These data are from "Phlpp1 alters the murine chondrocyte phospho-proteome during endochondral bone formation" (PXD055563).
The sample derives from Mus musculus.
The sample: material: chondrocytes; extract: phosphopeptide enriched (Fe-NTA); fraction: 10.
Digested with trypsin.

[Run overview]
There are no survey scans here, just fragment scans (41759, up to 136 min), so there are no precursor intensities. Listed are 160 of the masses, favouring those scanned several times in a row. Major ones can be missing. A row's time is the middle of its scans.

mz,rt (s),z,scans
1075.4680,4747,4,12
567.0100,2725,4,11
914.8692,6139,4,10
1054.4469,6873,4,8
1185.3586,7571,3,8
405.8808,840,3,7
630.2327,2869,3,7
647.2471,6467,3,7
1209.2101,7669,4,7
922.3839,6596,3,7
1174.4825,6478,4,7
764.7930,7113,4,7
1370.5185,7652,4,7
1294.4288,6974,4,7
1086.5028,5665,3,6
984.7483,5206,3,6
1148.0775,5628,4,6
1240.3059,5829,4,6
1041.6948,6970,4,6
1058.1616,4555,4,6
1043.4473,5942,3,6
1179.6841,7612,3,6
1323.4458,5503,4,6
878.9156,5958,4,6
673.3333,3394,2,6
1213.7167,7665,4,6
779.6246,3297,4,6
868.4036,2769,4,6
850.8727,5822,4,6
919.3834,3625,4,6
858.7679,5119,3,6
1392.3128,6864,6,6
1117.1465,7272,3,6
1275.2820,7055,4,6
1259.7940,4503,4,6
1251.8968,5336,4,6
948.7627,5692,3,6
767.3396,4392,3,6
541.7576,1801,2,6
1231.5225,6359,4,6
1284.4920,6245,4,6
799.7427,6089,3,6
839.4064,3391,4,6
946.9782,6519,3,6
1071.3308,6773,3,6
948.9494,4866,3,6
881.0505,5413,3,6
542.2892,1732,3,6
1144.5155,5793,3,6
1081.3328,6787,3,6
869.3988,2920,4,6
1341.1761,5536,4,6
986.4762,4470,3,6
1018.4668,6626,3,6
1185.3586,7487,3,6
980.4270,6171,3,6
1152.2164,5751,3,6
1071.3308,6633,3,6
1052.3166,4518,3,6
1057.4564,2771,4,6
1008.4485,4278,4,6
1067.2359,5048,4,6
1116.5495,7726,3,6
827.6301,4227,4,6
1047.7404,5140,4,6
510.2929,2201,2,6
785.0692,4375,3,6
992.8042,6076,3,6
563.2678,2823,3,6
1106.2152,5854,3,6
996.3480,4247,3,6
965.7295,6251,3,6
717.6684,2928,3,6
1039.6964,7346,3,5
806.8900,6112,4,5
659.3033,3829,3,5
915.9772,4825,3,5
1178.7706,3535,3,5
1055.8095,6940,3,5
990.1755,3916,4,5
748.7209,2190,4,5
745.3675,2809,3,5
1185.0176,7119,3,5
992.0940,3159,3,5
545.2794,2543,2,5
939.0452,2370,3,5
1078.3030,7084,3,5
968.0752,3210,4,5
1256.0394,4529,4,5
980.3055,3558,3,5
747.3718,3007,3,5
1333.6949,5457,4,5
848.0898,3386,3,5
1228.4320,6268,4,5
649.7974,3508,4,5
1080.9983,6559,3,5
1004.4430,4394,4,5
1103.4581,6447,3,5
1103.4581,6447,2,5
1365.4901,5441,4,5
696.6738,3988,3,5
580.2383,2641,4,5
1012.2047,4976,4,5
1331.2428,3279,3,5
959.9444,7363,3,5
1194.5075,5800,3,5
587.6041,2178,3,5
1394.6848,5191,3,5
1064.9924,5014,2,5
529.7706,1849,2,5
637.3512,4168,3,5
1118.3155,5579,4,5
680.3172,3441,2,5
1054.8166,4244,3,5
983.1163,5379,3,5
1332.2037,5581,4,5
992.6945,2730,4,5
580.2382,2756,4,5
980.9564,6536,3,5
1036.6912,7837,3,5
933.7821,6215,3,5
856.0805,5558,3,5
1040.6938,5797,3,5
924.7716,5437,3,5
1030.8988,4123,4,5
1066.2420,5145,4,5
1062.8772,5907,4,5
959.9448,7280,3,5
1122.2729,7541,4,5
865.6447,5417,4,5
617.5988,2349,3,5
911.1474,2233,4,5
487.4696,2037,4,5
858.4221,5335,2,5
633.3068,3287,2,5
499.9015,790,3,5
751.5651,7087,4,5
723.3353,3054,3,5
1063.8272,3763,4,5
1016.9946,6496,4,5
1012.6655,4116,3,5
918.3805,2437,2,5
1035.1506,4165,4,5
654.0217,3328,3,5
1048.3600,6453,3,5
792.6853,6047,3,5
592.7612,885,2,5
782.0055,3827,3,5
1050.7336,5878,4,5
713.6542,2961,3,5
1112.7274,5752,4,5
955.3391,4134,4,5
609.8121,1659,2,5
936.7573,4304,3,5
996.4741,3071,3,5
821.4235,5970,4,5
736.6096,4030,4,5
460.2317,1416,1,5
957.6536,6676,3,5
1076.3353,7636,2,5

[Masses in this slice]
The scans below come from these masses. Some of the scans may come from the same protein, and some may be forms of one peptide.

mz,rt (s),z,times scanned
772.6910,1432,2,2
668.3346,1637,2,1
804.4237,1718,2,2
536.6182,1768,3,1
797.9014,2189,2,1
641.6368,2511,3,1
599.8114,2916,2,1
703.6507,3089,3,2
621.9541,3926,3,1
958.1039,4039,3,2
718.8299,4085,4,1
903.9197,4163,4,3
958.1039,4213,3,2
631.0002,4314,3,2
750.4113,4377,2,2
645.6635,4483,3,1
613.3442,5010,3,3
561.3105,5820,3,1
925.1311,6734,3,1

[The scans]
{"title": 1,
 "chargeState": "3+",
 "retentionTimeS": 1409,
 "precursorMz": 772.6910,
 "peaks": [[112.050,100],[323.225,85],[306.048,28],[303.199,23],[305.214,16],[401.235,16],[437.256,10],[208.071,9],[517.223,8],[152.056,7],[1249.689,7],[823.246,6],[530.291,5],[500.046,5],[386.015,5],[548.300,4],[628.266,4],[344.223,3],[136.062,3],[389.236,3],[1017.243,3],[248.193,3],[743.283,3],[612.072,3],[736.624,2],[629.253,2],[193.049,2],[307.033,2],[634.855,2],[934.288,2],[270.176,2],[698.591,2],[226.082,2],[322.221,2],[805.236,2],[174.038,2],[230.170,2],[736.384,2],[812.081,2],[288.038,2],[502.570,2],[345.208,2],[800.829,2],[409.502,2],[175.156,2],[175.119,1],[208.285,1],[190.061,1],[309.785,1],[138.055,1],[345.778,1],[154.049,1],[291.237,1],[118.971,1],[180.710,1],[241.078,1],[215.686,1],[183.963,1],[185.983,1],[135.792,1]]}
Top hit: none found

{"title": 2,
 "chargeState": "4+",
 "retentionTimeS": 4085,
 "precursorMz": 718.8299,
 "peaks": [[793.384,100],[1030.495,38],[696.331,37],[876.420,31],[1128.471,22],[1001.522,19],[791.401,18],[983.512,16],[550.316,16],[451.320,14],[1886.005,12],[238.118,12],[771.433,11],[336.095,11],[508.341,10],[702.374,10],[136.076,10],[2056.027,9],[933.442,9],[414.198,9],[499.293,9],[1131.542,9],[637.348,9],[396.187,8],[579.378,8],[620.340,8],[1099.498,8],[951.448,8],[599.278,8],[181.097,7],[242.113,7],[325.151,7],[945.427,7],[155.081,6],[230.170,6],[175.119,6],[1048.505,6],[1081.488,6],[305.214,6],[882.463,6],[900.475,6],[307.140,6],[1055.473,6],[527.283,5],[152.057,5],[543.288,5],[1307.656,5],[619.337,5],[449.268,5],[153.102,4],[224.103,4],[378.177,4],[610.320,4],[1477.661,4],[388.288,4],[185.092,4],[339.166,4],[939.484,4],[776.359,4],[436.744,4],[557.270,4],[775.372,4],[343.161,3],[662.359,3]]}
Top hit: [TMTpro]-SGTST[Phospho]PTTPGSTAITPGT[Phospho]PPSYSSR
Match confidence: 0.80
Other possibilities: [TMTpro]-SGTSTPTT[Phospho]PGSTAITPGT[Phospho]PPSYSSR 0.05
Source protein: Microtubule-associated protein 2 (Map2, P20357)
Assigned peaks under the best match: {"175.119": "y1", "599.278": "y5", "696.331": "y6", "793.384": "y7", "1128.471": "y10", "449.268": "b2", "550.316": "b3", "637.348": "b4", "775.372": "y7-H2O", "776.359": "y7-NH3", "876.420": "y8-H3PO4", "933.442": "y9-H3PO4", "1030.495": "y10-H3PO4", "1131.542": "y11-H3PO4", "619.337": "b4-H2O", "1099.498": "b8-H2O", "155.081": "internal PG", "185.092": "internal PS", "224.103": "internal PGS-H2O", "242.113": "internal PGS", "336.095": "internal PGT[Phospho]", "343.161": "internal TPGS", "414.198": "internal PGSTA", "527.283": "internal PGSTAI", "136.076": "Y immonium", "305.214": "tag ion"}

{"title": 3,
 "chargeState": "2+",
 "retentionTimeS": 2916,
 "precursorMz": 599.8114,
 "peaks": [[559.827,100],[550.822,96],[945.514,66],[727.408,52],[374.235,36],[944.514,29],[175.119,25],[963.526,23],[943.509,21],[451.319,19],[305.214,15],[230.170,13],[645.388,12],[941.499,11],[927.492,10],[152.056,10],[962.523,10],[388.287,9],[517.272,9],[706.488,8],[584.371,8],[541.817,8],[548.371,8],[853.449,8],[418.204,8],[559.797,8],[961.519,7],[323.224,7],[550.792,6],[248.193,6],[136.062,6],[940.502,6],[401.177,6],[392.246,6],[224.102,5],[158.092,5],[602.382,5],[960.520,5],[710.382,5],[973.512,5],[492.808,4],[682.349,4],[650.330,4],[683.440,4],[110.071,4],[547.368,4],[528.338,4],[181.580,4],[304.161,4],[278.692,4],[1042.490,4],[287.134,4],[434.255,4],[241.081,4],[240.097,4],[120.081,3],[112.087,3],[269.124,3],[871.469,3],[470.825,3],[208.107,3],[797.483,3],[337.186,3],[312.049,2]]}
Top hit: [TMTpro]-S[Phospho]PIVNER
Match confidence: 0.99
Other possibilities: none close
Source protein: Serine/threonine-protein kinase PRP4 homolog (Prp4k, Q61136)
Assigned peaks: {"175.119": "y1", "304.161": "y2", "418.204": "y3", "517.272": "y4", "727.408": "y6", "682.349": "b3", "158.092": "y1-NH3", "287.134": "y2-NH3", "401.177": "y3-NH3", "710.382": "y6-NH3", "584.371": "b3-H3PO4", "683.440": "b4-H3PO4", "797.483": "b5-H3PO4", "550.822": "parent-H3PO4²⁺", "112.087": "R-NH3 immonium", "305.214": "tag ion"}

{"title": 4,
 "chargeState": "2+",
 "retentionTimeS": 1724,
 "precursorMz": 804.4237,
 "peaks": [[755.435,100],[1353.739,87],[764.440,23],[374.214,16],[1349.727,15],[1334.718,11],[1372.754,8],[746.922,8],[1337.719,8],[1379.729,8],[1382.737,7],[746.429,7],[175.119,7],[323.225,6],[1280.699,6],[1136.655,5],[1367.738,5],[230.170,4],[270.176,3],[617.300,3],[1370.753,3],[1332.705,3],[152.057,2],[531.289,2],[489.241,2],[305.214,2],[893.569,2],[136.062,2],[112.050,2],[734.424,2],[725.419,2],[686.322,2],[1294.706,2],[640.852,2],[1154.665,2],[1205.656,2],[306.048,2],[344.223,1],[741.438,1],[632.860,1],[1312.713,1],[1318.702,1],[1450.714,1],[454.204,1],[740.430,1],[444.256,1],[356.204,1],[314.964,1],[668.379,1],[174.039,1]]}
Top hit: [TMTpro]-SK[TMTpro]S[Phospho]QDQAR
Match confidence: 0.75
Other possibilities: [TMTpro]-S[Phospho]K[TMTpro]SQDQAR 0.20
Source protein: Serine/threonine-protein kinase PRP4 homolog (Prp4k, Q61136)
Assigned peaks under the best match: {"175.119": "y1", "374.214": "y3", "489.241": "y4", "617.300": "y5", "356.204": "y3-H2O", "686.322": "y6-H3PO4", "893.569": "b3-H3PO4", "1136.655": "b5-H3PO4", "632.860": "b6-H3PO4²⁺", "668.379": "b7-H3PO4²⁺", "755.435": "parent-H3PO4²⁺", "305.214": "tag ion"}

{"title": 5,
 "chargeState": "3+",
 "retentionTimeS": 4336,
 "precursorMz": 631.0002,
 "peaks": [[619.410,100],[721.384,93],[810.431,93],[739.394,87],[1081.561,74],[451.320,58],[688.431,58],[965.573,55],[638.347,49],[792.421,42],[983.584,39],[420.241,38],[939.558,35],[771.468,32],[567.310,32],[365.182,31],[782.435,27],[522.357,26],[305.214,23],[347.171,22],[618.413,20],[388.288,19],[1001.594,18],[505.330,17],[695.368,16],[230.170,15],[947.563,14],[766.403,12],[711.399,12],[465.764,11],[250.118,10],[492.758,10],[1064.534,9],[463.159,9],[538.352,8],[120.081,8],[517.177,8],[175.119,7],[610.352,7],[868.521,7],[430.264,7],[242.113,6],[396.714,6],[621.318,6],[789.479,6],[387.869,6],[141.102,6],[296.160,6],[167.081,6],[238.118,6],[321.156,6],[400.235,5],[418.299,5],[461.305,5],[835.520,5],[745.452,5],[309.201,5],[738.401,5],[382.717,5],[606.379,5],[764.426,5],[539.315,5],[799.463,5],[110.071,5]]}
Top hit: [TMTpro]-DFATAPPTS[Phospho]PAK[TMTpro]
Match confidence: 0.95
Other possibilities: none close
Source protein: Autophagy related 2B (Atg2b, A0A1Y7VNP1)
Assigned peaks: {"451.320": "y1", "522.357": "y2", "619.410": "y3", "492.758": "y6²⁺", "1081.561": "y7", "420.241": "b1", "567.310": "b2", "638.347": "b3", "739.394": "b4", "810.431": "b5", "505.330": "y2-NH3", "688.431": "y4-H3PO4", "789.479": "y5-H3PO4", "983.584": "y7-H3PO4", "1064.534": "y7-NH3", "721.384": "b4-H2O", "792.421": "b5-H2O", "539.315": "a2", "610.352": "a3", "711.399": "a4", "782.435": "a5", "296.160": "internal PPT", "463.159": "internal PPTS[Phospho]", "120.081": "F immonium", "305.214": "tag ion"}

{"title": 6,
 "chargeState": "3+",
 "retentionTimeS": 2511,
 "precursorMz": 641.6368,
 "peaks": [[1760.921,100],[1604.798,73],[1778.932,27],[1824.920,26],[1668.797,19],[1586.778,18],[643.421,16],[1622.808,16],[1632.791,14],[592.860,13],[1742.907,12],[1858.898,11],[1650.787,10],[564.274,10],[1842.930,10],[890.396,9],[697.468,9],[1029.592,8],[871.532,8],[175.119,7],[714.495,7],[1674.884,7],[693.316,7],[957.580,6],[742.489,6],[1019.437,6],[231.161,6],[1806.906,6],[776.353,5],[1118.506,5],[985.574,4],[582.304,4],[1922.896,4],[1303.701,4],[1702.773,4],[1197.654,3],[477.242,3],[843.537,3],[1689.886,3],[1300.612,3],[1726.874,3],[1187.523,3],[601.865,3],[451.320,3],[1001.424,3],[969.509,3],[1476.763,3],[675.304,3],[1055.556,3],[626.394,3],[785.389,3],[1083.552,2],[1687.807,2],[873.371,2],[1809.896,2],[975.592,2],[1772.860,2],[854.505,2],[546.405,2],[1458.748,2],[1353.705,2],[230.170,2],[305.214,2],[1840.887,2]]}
Top hit: [TMTpro]-RLS[Phospho]VENM[Oxidation]ESSSQR
Match confidence: 0.99
Other possibilities: none close
Source protein: E3 ubiquitin-protein ligase RLIM (Rlim, Q9WTV7)
Assigned peaks: {"175.119": "y1", "477.242": "y4", "564.274": "y5", "693.316": "y6", "231.161": "b1²⁺", "969.509": "b5", "1083.552": "b6", "675.304": "y6-H2O", "776.353": "y7-CH4SO", "890.396": "y8-CH4SO", "1019.437": "y9-CH4SO", "1118.506": "y10-CH4SO", "643.421": "b3-H3PO4", "742.489": "b4-H3PO4", "871.532": "b5-H3PO4", "985.574": "b6-H3PO4", "546.405": "a2", "1055.556": "a6", "1922.896": "parent", "305.214": "tag ion"}

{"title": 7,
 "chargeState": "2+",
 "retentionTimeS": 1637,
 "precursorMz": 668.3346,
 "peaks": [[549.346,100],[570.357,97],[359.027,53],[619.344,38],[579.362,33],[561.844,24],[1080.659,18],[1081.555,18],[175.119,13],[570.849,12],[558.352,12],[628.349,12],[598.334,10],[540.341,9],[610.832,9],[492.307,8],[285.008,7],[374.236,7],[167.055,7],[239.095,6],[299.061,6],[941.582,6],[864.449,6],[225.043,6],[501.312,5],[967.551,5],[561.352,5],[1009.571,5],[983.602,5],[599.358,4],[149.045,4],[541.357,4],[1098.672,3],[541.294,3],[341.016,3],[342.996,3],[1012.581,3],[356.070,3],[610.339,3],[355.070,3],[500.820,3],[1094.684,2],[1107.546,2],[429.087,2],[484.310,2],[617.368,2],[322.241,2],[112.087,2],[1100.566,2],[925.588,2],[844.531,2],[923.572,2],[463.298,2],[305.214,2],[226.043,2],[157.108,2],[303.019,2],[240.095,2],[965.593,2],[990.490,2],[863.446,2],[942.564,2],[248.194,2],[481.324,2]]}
Top hit: [TMTpro]-S[Phospho]RS[Phospho]PIRR
Match confidence: 0.25
Other possibilities: [TMTpro]-S[Phospho]RS[Phospho]PLRR 0.25
Source protein: Serine/threonine-protein kinase PRP4 homolog (Prp4k, Q61136) (or a close relative), if the peptide is right
Assigned peaks under the best match: {"175.119": "y1", "541.357": "y4", "864.449": "y6", "157.108": "y1-H2O", "619.344": "parent-H3PO4²⁺", "112.087": "R-NH3 immonium", "305.214": "tag ion"}

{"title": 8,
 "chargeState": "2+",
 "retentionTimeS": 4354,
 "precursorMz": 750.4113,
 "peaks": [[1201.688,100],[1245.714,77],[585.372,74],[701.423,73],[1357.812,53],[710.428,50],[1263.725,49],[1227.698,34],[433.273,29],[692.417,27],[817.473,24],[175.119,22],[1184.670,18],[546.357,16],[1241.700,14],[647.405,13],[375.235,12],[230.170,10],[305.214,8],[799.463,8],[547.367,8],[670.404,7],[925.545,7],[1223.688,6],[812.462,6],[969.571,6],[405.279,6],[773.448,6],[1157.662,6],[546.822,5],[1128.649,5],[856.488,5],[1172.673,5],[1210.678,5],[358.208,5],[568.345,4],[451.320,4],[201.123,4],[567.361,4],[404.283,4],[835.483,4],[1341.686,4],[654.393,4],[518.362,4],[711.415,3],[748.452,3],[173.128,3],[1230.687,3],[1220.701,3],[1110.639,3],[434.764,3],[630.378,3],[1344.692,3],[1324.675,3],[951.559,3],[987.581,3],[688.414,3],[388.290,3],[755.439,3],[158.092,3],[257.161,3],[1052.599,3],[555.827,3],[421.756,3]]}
Top hit: [TMTpro]-QITTS[Phospho]PITVR
Match confidence: 0.99
Other possibilities: none close
Source protein: Serine/threonine-protein kinase LATS1 (Lats1, Q8BYR2)
Assigned peaks: {"175.119": "y1", "375.235": "y3", "585.372": "y5", "433.273": "b1", "546.357": "b2", "647.405": "b3", "748.452": "b4", "158.092": "y1-NH3", "257.161": "y2-NH3", "358.208": "y3-NH3", "567.361": "y5-H2O", "568.345": "y5-NH3", "654.393": "y6-H3PO4", "755.439": "y7-H3PO4", "856.488": "y8-H3PO4", "969.571": "y9-H3PO4", "630.378": "b3-NH3", "817.473": "b5-H3PO4", "1128.649": "b8-H3PO4", "405.279": "a1", "518.362": "a2", "701.423": "parent-H3PO4²⁺", "305.214": "tag ion"}

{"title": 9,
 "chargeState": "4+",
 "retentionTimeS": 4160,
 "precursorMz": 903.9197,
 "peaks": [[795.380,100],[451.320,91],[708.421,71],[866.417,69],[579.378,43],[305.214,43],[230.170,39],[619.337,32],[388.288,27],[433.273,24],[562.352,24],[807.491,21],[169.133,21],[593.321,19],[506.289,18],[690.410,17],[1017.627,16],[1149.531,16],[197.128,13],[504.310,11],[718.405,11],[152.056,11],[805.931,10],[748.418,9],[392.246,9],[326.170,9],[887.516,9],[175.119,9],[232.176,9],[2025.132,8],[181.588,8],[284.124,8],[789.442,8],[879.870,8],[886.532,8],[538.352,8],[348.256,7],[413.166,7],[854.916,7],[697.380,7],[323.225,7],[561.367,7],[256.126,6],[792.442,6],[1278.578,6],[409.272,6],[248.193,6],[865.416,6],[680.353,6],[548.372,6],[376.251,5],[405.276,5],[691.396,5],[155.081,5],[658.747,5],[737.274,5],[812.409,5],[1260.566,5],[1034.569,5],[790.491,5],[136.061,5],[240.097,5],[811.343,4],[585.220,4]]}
Top hit: not identified

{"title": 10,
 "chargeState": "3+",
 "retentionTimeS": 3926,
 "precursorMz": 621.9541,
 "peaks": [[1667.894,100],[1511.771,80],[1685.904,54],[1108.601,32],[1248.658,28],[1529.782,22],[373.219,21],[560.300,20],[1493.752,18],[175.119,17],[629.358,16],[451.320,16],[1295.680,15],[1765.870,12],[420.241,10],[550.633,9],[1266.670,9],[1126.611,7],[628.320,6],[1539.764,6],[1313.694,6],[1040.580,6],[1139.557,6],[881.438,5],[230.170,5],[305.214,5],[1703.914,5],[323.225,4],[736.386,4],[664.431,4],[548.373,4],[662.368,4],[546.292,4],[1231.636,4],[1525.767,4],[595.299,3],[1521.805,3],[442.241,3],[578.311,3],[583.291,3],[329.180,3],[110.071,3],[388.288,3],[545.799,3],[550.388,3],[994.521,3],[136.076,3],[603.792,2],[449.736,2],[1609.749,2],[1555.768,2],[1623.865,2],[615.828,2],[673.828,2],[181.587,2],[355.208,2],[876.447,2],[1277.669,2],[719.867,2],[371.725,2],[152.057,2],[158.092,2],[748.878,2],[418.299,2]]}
Top hit: [TMTpro]-DAS[Phospho]PINRWS[Phospho]PTR
Match confidence: 0.95
Other possibilities: none close
Source protein: Serine/threonine-protein kinase PRP4 homolog (Prp4k, Q61136)
Assigned peaks: {"175.119": "y1", "373.219": "y3", "603.792": "y9²⁺", "420.241": "b1", "158.092": "y1-NH3", "355.208": "y3-H2O", "442.241": "y4-H3PO4", "628.320": "y5-H3PO4", "449.736": "y7-H3PO4²⁺", "1108.601": "y9-H3PO4", "673.828": "y11-H3PO4²⁺", "560.300": "b3-H3PO4", "1040.580": "b7-H3PO4", "305.214": "tag ion"}

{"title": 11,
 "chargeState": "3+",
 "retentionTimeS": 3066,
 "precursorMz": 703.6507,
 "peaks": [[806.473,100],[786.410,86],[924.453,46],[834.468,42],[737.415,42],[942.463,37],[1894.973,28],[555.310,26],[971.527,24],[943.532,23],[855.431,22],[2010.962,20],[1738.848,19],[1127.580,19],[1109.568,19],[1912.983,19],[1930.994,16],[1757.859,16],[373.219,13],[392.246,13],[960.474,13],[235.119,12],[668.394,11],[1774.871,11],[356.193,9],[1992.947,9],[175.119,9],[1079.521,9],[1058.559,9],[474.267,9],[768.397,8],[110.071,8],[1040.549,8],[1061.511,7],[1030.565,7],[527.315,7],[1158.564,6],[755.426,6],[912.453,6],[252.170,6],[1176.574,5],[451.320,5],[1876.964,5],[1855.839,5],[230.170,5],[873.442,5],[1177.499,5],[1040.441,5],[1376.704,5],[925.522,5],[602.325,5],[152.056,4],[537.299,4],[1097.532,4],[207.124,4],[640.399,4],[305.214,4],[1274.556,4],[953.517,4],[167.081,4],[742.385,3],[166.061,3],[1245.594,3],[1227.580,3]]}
Top hit: [TMTpro]-SYIS[Phospho]PHSS[Phospho]PSQTPTR
Match confidence: 0.98
Other possibilities: none close
Source protein: Autophagy related 2B (Atg2b, A0A1Y7VNP1)
Assigned peaks: {"175.119": "y1", "373.219": "y3", "474.267": "y4", "602.325": "y5", "786.410": "y7", "1040.441": "y9", "1177.499": "y10", "1274.556": "y11", "392.246": "b1", "555.310": "b2", "668.394": "b3", "356.193": "y3-NH3", "768.397": "y7-H2O", "855.431": "y8-H3PO4", "942.463": "y9-H3PO4", "1079.521": "y10-H3PO4", "1176.574": "y11-H3PO4", "537.299": "b2-H2O", "737.415": "b4-H3PO4", "834.468": "b5-H3PO4", "971.527": "b6-H3PO4", "1058.559": "b7-H3PO4", "527.315": "a2", "640.399": "a3", "207.124": "internal PH-CO", "235.119": "internal PH", "110.071": "H immonium", "305.214": "tag ion"}

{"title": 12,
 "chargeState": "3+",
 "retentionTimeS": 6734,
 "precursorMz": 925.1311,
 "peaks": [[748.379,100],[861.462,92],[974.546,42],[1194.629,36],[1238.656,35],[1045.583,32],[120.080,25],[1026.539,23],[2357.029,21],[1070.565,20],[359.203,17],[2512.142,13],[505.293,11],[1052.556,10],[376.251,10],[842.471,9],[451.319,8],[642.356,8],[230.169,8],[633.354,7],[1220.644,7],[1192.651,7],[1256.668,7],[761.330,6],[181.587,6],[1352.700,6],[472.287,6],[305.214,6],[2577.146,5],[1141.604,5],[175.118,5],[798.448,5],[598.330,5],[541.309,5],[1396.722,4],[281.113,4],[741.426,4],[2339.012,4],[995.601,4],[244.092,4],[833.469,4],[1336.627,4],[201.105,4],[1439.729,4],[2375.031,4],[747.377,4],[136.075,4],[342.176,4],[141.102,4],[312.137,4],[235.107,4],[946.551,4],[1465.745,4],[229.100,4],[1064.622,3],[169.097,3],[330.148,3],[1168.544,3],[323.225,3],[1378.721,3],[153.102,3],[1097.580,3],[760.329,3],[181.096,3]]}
Top hit: [TMTpro]-AEQDLLAFSGTPAPMTVTS[Phospho]LPSR
Match confidence: 0.95
Other possibilities: none close
Source protein: Transient receptor potential cation channel subfamily M member 6 (Trpm6, Q8CIR4)
Assigned peaks: {"175.118": "y1", "359.203": "y3", "472.287": "y4", "1168.544": "y10", "1336.627": "y12", "376.251": "b1", "505.293": "b2", "633.354": "b3", "748.379": "b4", "861.462": "b5", "974.546": "b6", "1045.583": "b7", "1192.651": "b8", "342.176": "y3-NH3", "541.309": "y5-H3PO4", "642.356": "y6-H3PO4", "741.426": "y7-H3PO4", "842.471": "y8-H3PO4", "1070.565": "y10-H3PO4", "1141.604": "y11-H3PO4", "1238.656": "y12-H3PO4", "1396.722": "y14-H3PO4", "833.469": "a5", "946.551": "a6", "141.102": "internal PA-CO", "169.097": "internal PA", "201.105": "internal PM-CO", "229.100": "internal PM", "235.107": "internal FS", "244.092": "internal QD", "312.137": "internal PMT-H2O", "330.148": "internal PMT", "120.080": "F immonium", "305.214": "tag ion"}

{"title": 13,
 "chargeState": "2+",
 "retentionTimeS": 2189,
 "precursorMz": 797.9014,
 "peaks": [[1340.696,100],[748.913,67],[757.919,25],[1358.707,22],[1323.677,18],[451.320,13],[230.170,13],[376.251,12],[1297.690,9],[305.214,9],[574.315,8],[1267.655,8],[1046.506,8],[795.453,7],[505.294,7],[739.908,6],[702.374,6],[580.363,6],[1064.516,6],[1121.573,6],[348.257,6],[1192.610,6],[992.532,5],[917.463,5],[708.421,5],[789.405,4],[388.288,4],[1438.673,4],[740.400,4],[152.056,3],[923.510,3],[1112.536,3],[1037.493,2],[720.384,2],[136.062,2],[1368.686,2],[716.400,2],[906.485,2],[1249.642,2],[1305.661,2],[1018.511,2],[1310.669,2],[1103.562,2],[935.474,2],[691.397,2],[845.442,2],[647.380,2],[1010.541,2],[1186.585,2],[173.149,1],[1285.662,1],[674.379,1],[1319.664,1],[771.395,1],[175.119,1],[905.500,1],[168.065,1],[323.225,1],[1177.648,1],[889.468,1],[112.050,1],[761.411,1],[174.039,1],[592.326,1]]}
Top hit: [TMTpro]-AES[Phospho]QSQEK[TMTpro]
Match confidence: 0.98
Other possibilities: none close
Source protein: SH3 and PX domain-containing protein 2A (Sh3pxd2a, O89032)
Assigned peaks: {"451.320": "y1", "580.363": "y2", "708.421": "y3", "795.453": "y4", "923.510": "y5", "376.251": "b1", "505.294": "b2", "691.397": "y3-NH3", "905.500": "y5-H2O", "906.485": "y5-NH3", "992.532": "y6-H3PO4", "1121.573": "y7-H3PO4", "574.315": "b3-H3PO4", "702.374": "b4-H3PO4", "789.405": "b5-H3PO4", "917.463": "b6-H3PO4", "1046.506": "b7-H3PO4", "348.257": "a1", "748.913": "parent-H3PO4²⁺", "305.214": "tag ion"}

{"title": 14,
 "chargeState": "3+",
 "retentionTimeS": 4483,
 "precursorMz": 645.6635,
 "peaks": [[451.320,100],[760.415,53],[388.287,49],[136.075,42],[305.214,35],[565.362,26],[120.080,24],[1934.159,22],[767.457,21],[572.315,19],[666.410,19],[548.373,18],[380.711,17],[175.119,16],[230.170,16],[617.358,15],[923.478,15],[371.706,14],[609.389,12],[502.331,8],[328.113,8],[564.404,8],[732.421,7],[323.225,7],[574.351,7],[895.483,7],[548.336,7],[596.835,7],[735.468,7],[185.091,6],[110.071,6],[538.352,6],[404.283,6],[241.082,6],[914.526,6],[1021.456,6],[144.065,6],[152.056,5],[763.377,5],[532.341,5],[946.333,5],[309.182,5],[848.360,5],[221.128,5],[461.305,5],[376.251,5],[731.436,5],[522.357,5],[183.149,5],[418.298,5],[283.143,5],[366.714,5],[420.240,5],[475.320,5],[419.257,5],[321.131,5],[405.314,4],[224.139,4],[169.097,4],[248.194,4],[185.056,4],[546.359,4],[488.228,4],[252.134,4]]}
Top hit: [Acetyl]-TDS[Phospho]K[TMTpro]YFTTNK[TMTpro]
Match confidence: 0.90
Other possibilities: [Acetyl]-T[Phospho]DSK[TMTpro]YFTTNK[TMTpro] 0.10
Source protein: AP-2 complex subunit beta (Ap2b1, Q9DBG3)
Assigned peaks under the best match: {"451.320": "y1", "565.362": "y2", "666.410": "y3", "767.457": "y4", "914.526": "y5", "144.065": "b1", "1021.456": "b5", "548.336": "y2-NH3", "241.082": "b2-H2O", "328.113": "b3-H3PO4", "760.415": "b4-H3PO4", "380.711": "b4-H3PO4²⁺", "923.478": "b5-H3PO4", "120.080": "F immonium", "136.075": "Y immonium", "305.214": "tag ion"}

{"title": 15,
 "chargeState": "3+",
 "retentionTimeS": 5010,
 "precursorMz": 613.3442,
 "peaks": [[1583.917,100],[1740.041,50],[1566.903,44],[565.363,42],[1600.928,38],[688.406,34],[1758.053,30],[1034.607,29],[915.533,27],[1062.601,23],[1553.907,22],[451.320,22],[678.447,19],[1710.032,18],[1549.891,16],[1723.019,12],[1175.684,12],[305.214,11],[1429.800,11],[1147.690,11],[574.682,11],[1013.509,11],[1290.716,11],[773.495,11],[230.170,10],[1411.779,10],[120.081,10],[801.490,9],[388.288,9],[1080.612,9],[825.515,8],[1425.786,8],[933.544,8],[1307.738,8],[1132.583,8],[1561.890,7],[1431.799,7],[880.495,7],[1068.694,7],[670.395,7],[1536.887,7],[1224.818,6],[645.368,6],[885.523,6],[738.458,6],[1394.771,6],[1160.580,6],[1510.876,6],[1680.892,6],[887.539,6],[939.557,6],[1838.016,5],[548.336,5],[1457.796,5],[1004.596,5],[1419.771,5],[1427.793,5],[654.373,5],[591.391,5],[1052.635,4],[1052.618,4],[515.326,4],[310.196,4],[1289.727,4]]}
Top hit: [TMTpro]-RASS[Phospho]LNFLNK[TMTpro]
Match confidence: 0.95
Other possibilities: none close
Source protein: Kinesin light chain 2 (Klc2, O88448)
Assigned peaks: {"451.320": "y1", "565.363": "y2", "678.447": "y3", "825.515": "y4", "939.557": "y5", "1052.635": "y6", "310.196": "b3²⁺", "1013.509": "b6", "1160.580": "b7", "548.336": "y2-NH3", "515.326": "b2-NH3", "688.406": "b4-H3PO4", "801.490": "b5-H3PO4", "915.533": "b6-H3PO4", "1062.601": "b7-H3PO4", "1175.684": "b8-H3PO4", "1289.727": "b9-H3PO4", "645.368": "b9-H3PO4²⁺", "591.391": "a3", "1132.583": "a7", "1838.016": "parent", "120.081": "F immonium", "305.214": "tag ion"}

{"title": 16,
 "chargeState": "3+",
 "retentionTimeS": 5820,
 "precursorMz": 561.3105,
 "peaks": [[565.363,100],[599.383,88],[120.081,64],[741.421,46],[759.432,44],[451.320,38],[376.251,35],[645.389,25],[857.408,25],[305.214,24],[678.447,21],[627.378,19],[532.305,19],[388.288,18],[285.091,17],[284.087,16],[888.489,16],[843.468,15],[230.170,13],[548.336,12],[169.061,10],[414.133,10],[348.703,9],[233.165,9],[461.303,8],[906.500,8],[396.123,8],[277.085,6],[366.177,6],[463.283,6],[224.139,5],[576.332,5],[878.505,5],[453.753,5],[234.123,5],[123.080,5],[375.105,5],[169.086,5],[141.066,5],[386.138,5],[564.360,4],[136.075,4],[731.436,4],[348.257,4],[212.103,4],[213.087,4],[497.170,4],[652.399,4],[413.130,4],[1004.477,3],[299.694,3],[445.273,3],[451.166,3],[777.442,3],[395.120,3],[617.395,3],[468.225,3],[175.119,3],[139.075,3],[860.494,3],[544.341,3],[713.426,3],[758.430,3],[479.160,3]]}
Relative to scan 15, this peptide measures about 156.10 Da lighter. The peaks in common include scan 15's y1, y2 and y3. Shifted by that mass: that scan's b6 to 857.408 (b5 here), b7 to 1004.477 (b6 here).
Top hit: [TMTpro]-ASS[Phospho]LNFLNK[TMTpro]
Match confidence: 0.98
Other possibilities: none close
Source protein: Kinesin light chain 2 (Klc2, O88448)
Assigned peaks: {"451.320": "y1", "565.363": "y2", "678.447": "y3", "376.251": "b1", "463.283": "b2", "857.408": "b5", "1004.477": "b6", "548.336": "y2-NH3", "445.273": "b2-H2O", "532.305": "b3-H3PO4", "645.389": "b4-H3PO4", "759.432": "b5-H3PO4", "906.500": "b6-H3PO4", "348.257": "a1", "120.081": "F immonium", "305.214": "tag ion"}

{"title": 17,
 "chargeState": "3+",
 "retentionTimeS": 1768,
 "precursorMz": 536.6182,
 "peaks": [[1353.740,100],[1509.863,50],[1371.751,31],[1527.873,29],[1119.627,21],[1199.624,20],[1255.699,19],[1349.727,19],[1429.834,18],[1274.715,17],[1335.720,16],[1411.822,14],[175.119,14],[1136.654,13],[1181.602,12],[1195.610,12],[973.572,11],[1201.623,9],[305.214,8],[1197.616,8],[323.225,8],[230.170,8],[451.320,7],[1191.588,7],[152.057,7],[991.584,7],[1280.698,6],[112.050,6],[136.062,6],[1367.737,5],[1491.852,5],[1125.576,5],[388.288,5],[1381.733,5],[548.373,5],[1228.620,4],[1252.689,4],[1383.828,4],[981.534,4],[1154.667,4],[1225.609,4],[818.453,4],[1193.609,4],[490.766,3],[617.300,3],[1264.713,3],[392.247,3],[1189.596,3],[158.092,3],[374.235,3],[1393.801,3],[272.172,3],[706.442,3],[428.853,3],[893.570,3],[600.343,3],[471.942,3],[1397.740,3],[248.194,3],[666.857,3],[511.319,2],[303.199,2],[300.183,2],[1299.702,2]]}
Top hit: [TMTpro]-SK[TMTpro]S[Phospho]QDQAR
Match confidence: 0.80
Other possibilities: [TMTpro]-S[Phospho]K[TMTpro]SQDQAR 0.10
Source protein: Serine/threonine-protein kinase PRP4 homolog (Prp4k, Q61136)
Assigned peaks under the best match: {"175.119": "y1", "617.300": "y5", "392.247": "b1", "1119.627": "b4", "158.092": "y1-NH3", "893.570": "b3-H3PO4", "511.319": "b4-H3PO4²⁺", "1136.654": "b5-H3PO4", "1264.713": "b6-H3PO4", "305.214": "tag ion"}

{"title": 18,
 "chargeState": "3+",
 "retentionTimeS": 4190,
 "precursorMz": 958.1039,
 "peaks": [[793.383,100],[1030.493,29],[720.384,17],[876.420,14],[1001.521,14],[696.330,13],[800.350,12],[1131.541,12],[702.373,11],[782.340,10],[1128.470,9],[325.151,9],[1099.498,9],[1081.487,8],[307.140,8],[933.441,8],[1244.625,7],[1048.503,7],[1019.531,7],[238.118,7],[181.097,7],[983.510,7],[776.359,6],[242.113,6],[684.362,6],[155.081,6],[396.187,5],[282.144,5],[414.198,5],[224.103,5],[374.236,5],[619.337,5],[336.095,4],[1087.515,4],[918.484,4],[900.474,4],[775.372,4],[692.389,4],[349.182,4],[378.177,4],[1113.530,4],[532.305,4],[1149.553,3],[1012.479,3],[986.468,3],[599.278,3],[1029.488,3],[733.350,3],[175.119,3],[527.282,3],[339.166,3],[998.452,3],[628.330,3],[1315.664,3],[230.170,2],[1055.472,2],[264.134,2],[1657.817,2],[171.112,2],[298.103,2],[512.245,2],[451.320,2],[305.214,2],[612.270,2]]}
Top hit: [TMTpro]-S[Phospho]GTSTPTTPGSTAITPGT[Phospho]PPSYSSR
Match confidence: 0.85
Other possibilities: [TMTpro]-SGT[Phospho]STPTTPGSTAITPGT[Phospho]PPSYSSR 0.05
Source protein: Microtubule-associated protein 2 (Map2, P20357)
Assigned peaks under the best match: {"175.119": "y1", "349.182": "y3", "512.245": "y4", "599.278": "y5", "696.330": "y6", "793.383": "y7", "1128.470": "y10", "775.372": "y7-H2O", "776.359": "y7-NH3", "876.420": "y8-H3PO4", "933.441": "y9-H3PO4", "1030.493": "y10-H3PO4", "1131.541": "y11-H3PO4", "1244.625": "y12-H3PO4", "1315.664": "y13-H3PO4", "1657.817": "y17-H3PO4", "532.305": "b3-H3PO4", "612.270": "b3-H2O", "619.337": "b4-H3PO4", "720.384": "b5-H3PO4", "800.350": "b5-H2O", "918.484": "b7-H3PO4", "998.452": "b7-H2O", "1019.531": "b8-H3PO4", "1099.498": "b8-H2O", "155.081": "internal PG", "224.103": "internal PGS-H2O", "242.113": "internal PGS", "264.134": "internal PPS-H2O", "282.144": "internal PPS", "336.095": "internal PGT[Phospho]", "414.198": "internal PGSTA", "527.282": "internal PGSTAI", "305.214": "tag ion"}

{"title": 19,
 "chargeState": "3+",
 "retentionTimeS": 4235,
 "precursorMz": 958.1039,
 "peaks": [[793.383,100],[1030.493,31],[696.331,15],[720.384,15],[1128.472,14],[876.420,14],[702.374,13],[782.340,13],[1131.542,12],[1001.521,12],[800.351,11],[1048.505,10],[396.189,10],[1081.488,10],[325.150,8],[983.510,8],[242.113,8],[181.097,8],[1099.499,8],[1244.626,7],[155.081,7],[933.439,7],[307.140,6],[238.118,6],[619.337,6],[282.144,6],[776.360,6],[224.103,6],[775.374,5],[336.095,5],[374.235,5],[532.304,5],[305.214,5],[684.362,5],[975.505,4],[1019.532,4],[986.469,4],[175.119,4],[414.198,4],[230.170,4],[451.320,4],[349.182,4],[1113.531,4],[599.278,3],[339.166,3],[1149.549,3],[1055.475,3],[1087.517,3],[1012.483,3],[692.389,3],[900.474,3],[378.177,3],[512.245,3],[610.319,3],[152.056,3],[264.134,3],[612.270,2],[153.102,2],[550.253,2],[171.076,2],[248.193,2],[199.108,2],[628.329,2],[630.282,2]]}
Same precursor as scan 18. Recurring here: that scan's y1, y3, y4, y5, y6, y7 and y10.
Top hit: [TMTpro]-S[Phospho]GTSTPTTPGSTAITPGT[Phospho]PPSYSSR
Match confidence: 0.90
Other possibilities: [TMTpro]-SGT[Phospho]STPTTPGSTAITPGT[Phospho]PPSYSSR 0.10
Source protein: Microtubule-associated protein 2 (Map2, P20357)
Assigned peaks under the best match: {"175.119": "y1", "349.182": "y3", "512.245": "y4", "599.278": "y5", "696.331": "y6", "793.383": "y7", "1128.472": "y10", "630.282": "b3", "775.374": "y7-H2O", "776.360": "y7-NH3", "876.420": "y8-H3PO4", "933.439": "y9-H3PO4", "1030.493": "y10-H3PO4", "1131.542": "y11-H3PO4", "1244.626": "y12-H3PO4", "532.304": "b3-H3PO4", "612.270": "b3-H2O", "619.337": "b4-H3PO4", "720.384": "b5-H3PO4", "800.351": "b5-H2O", "1019.532": "b8-H3PO4", "1099.499": "b8-H2O", "155.081": "internal PG", "181.097": "internal TP-H2O", "199.108": "internal TP", "224.103": "internal PGS-H2O", "242.113": "internal PGS", "264.134": "internal PPS-H2O", "282.144": "internal PPS", "336.095": "internal PGT[Phospho]", "414.198": "internal PGSTA", "305.214": "tag ion"}

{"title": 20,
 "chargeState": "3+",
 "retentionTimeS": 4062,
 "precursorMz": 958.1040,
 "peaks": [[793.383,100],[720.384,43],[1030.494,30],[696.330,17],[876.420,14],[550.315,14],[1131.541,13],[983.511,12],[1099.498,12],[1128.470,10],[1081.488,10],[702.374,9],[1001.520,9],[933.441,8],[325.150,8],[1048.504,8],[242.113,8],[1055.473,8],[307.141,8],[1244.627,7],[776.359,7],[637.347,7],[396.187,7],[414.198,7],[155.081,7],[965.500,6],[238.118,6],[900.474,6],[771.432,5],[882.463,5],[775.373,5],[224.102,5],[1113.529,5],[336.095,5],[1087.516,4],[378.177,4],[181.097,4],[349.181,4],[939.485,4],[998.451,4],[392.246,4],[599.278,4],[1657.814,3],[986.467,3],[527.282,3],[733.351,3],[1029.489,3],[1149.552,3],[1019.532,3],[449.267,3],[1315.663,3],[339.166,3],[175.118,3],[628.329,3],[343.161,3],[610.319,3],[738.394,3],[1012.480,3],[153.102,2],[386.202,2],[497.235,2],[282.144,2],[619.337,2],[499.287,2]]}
Same precursor as scan 18, but 2 min earlier. A modification may sit on another residue here, which would move the fragments between the two sites. Recurring here: scan 18's y1, y3, y5, y6, y7 and y10.
Top hit: [TMTpro]-SGTST[Phospho]PTTPGSTAITPGT[Phospho]PPSYSSR
Match confidence: 0.65
Other possibilities: [TMTpro]-SGTSTPT[Phospho]TPGSTAITPGT[Phospho]PPSYSSR 0.15; [TMTpro]-SGTSTPTT[Phospho]PGSTAITPGT[Phospho]PPSYSSR 0.15
Source protein: Microtubule-associated protein 2 (Map2, P20357)
Assigned peaks under the best match: {"175.118": "y1", "349.181": "y3", "599.278": "y5", "696.330": "y6", "793.383": "y7", "1128.470": "y10", "392.246": "b1", "449.267": "b2", "550.315": "b3", "637.347": "b4", "775.373": "y7-H2O", "776.359": "y7-NH3", "876.420": "y8-H3PO4", "933.441": "y9-H3PO4", "1030.494": "y10-H3PO4", "1131.541": "y11-H3PO4", "1244.627": "y12-H3PO4", "1315.663": "y13-H3PO4", "1657.814": "y17-H3PO4", "619.337": "b4-H2O", "720.384": "b5-H3PO4", "998.451": "b7-H2O", "1019.532": "b8-H3PO4", "1099.498": "b8-H2O", "155.081": "internal PG", "224.102": "internal PGS-H2O", "242.113": "internal PGS", "282.144": "internal PPS", "336.095": "internal PGT[Phospho]", "343.161": "internal TPGS", "414.198": "internal PGSTA", "527.282": "internal PGSTAI"}

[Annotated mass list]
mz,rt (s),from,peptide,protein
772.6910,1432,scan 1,unlabelled,-
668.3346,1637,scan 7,[TMTpro]-S[Phospho]RS[Phospho]PIRR (only a guess),"Prp4k (or a close relative), if the peptide is right"
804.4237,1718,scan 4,[TMTpro]-SK[TMTpro]S[Phospho]QDQAR (site uncertain),Prp4k
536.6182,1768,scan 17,[TMTpro]-SK[TMTpro]S[Phospho]QDQAR (site uncertain),Prp4k
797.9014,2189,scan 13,[TMTpro]-AES[Phospho]QSQEK[TMTpro],Sh3pxd2a
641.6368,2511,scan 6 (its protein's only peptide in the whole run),[TMTpro]-RLS[Phospho]VENM[Oxidation]ESSSQR,Rlim (rests on one peptide)
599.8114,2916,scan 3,[TMTpro]-S[Phospho]PIVNER,Prp4k
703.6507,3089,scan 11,[TMTpro]-SYIS[Phospho]PHSS[Phospho]PSQTPTR,Atg2b
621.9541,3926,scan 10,[TMTpro]-DAS[Phospho]PINRWS[Phospho]PTR,Prp4k
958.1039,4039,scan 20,[TMTpro]-SGTST[Phospho]PTTPGSTAITPGT[Phospho]PPSYSSR (site uncertain),Map2
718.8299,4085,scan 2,[TMTpro]-SGTST[Phospho]PTTPGSTAITPGT[Phospho]PPSYSSR (site uncertain),Map2
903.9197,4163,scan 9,unlabelled,-
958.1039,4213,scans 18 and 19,[TMTpro]-S[Phospho]GTSTPTTPGSTAITPGT[Phospho]PPSYSSR (site uncertain),Map2
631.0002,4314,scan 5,[TMTpro]-DFATAPPTS[Phospho]PAK[TMTpro],Atg2b
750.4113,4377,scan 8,[TMTpro]-QITTS[Phospho]PITVR,Lats1
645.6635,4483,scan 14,[Acetyl]-TDS[Phospho]K[TMTpro]YFTTNK[TMTpro] (site uncertain),Ap2b1
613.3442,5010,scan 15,[TMTpro]-RASS[Phospho]LNFLNK[TMTpro],Klc2
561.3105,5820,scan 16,[TMTpro]-ASS[Phospho]LNFLNK[TMTpro],Klc2
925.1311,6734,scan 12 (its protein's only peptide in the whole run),[TMTpro]-AEQDLLAFSGTPAPMTVTS[Phospho]LPSR,Trpm6 (rests on one peptide)

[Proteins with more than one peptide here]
- Scans 3, 4, 10 and 17: 3 peptides of Serine/threonine-protein kinase PRP4 homolog (Prp4k, Q61136). These scans cover residues 231-238, 278-284 and 429-440 of its 1007 residues. Scan 7 may belong here too.
- Scans 5 and 11: 2 peptides of Autophagy related 2B (Atg2b, A0A1Y7VNP1). These scans cover residues 403-429 of its 916 residues.
- Scans 15 and 16: 2 peptides of Kinesin light chain 2 (Klc2, O88448). These scans cover residues 572-581 of its 599 residues.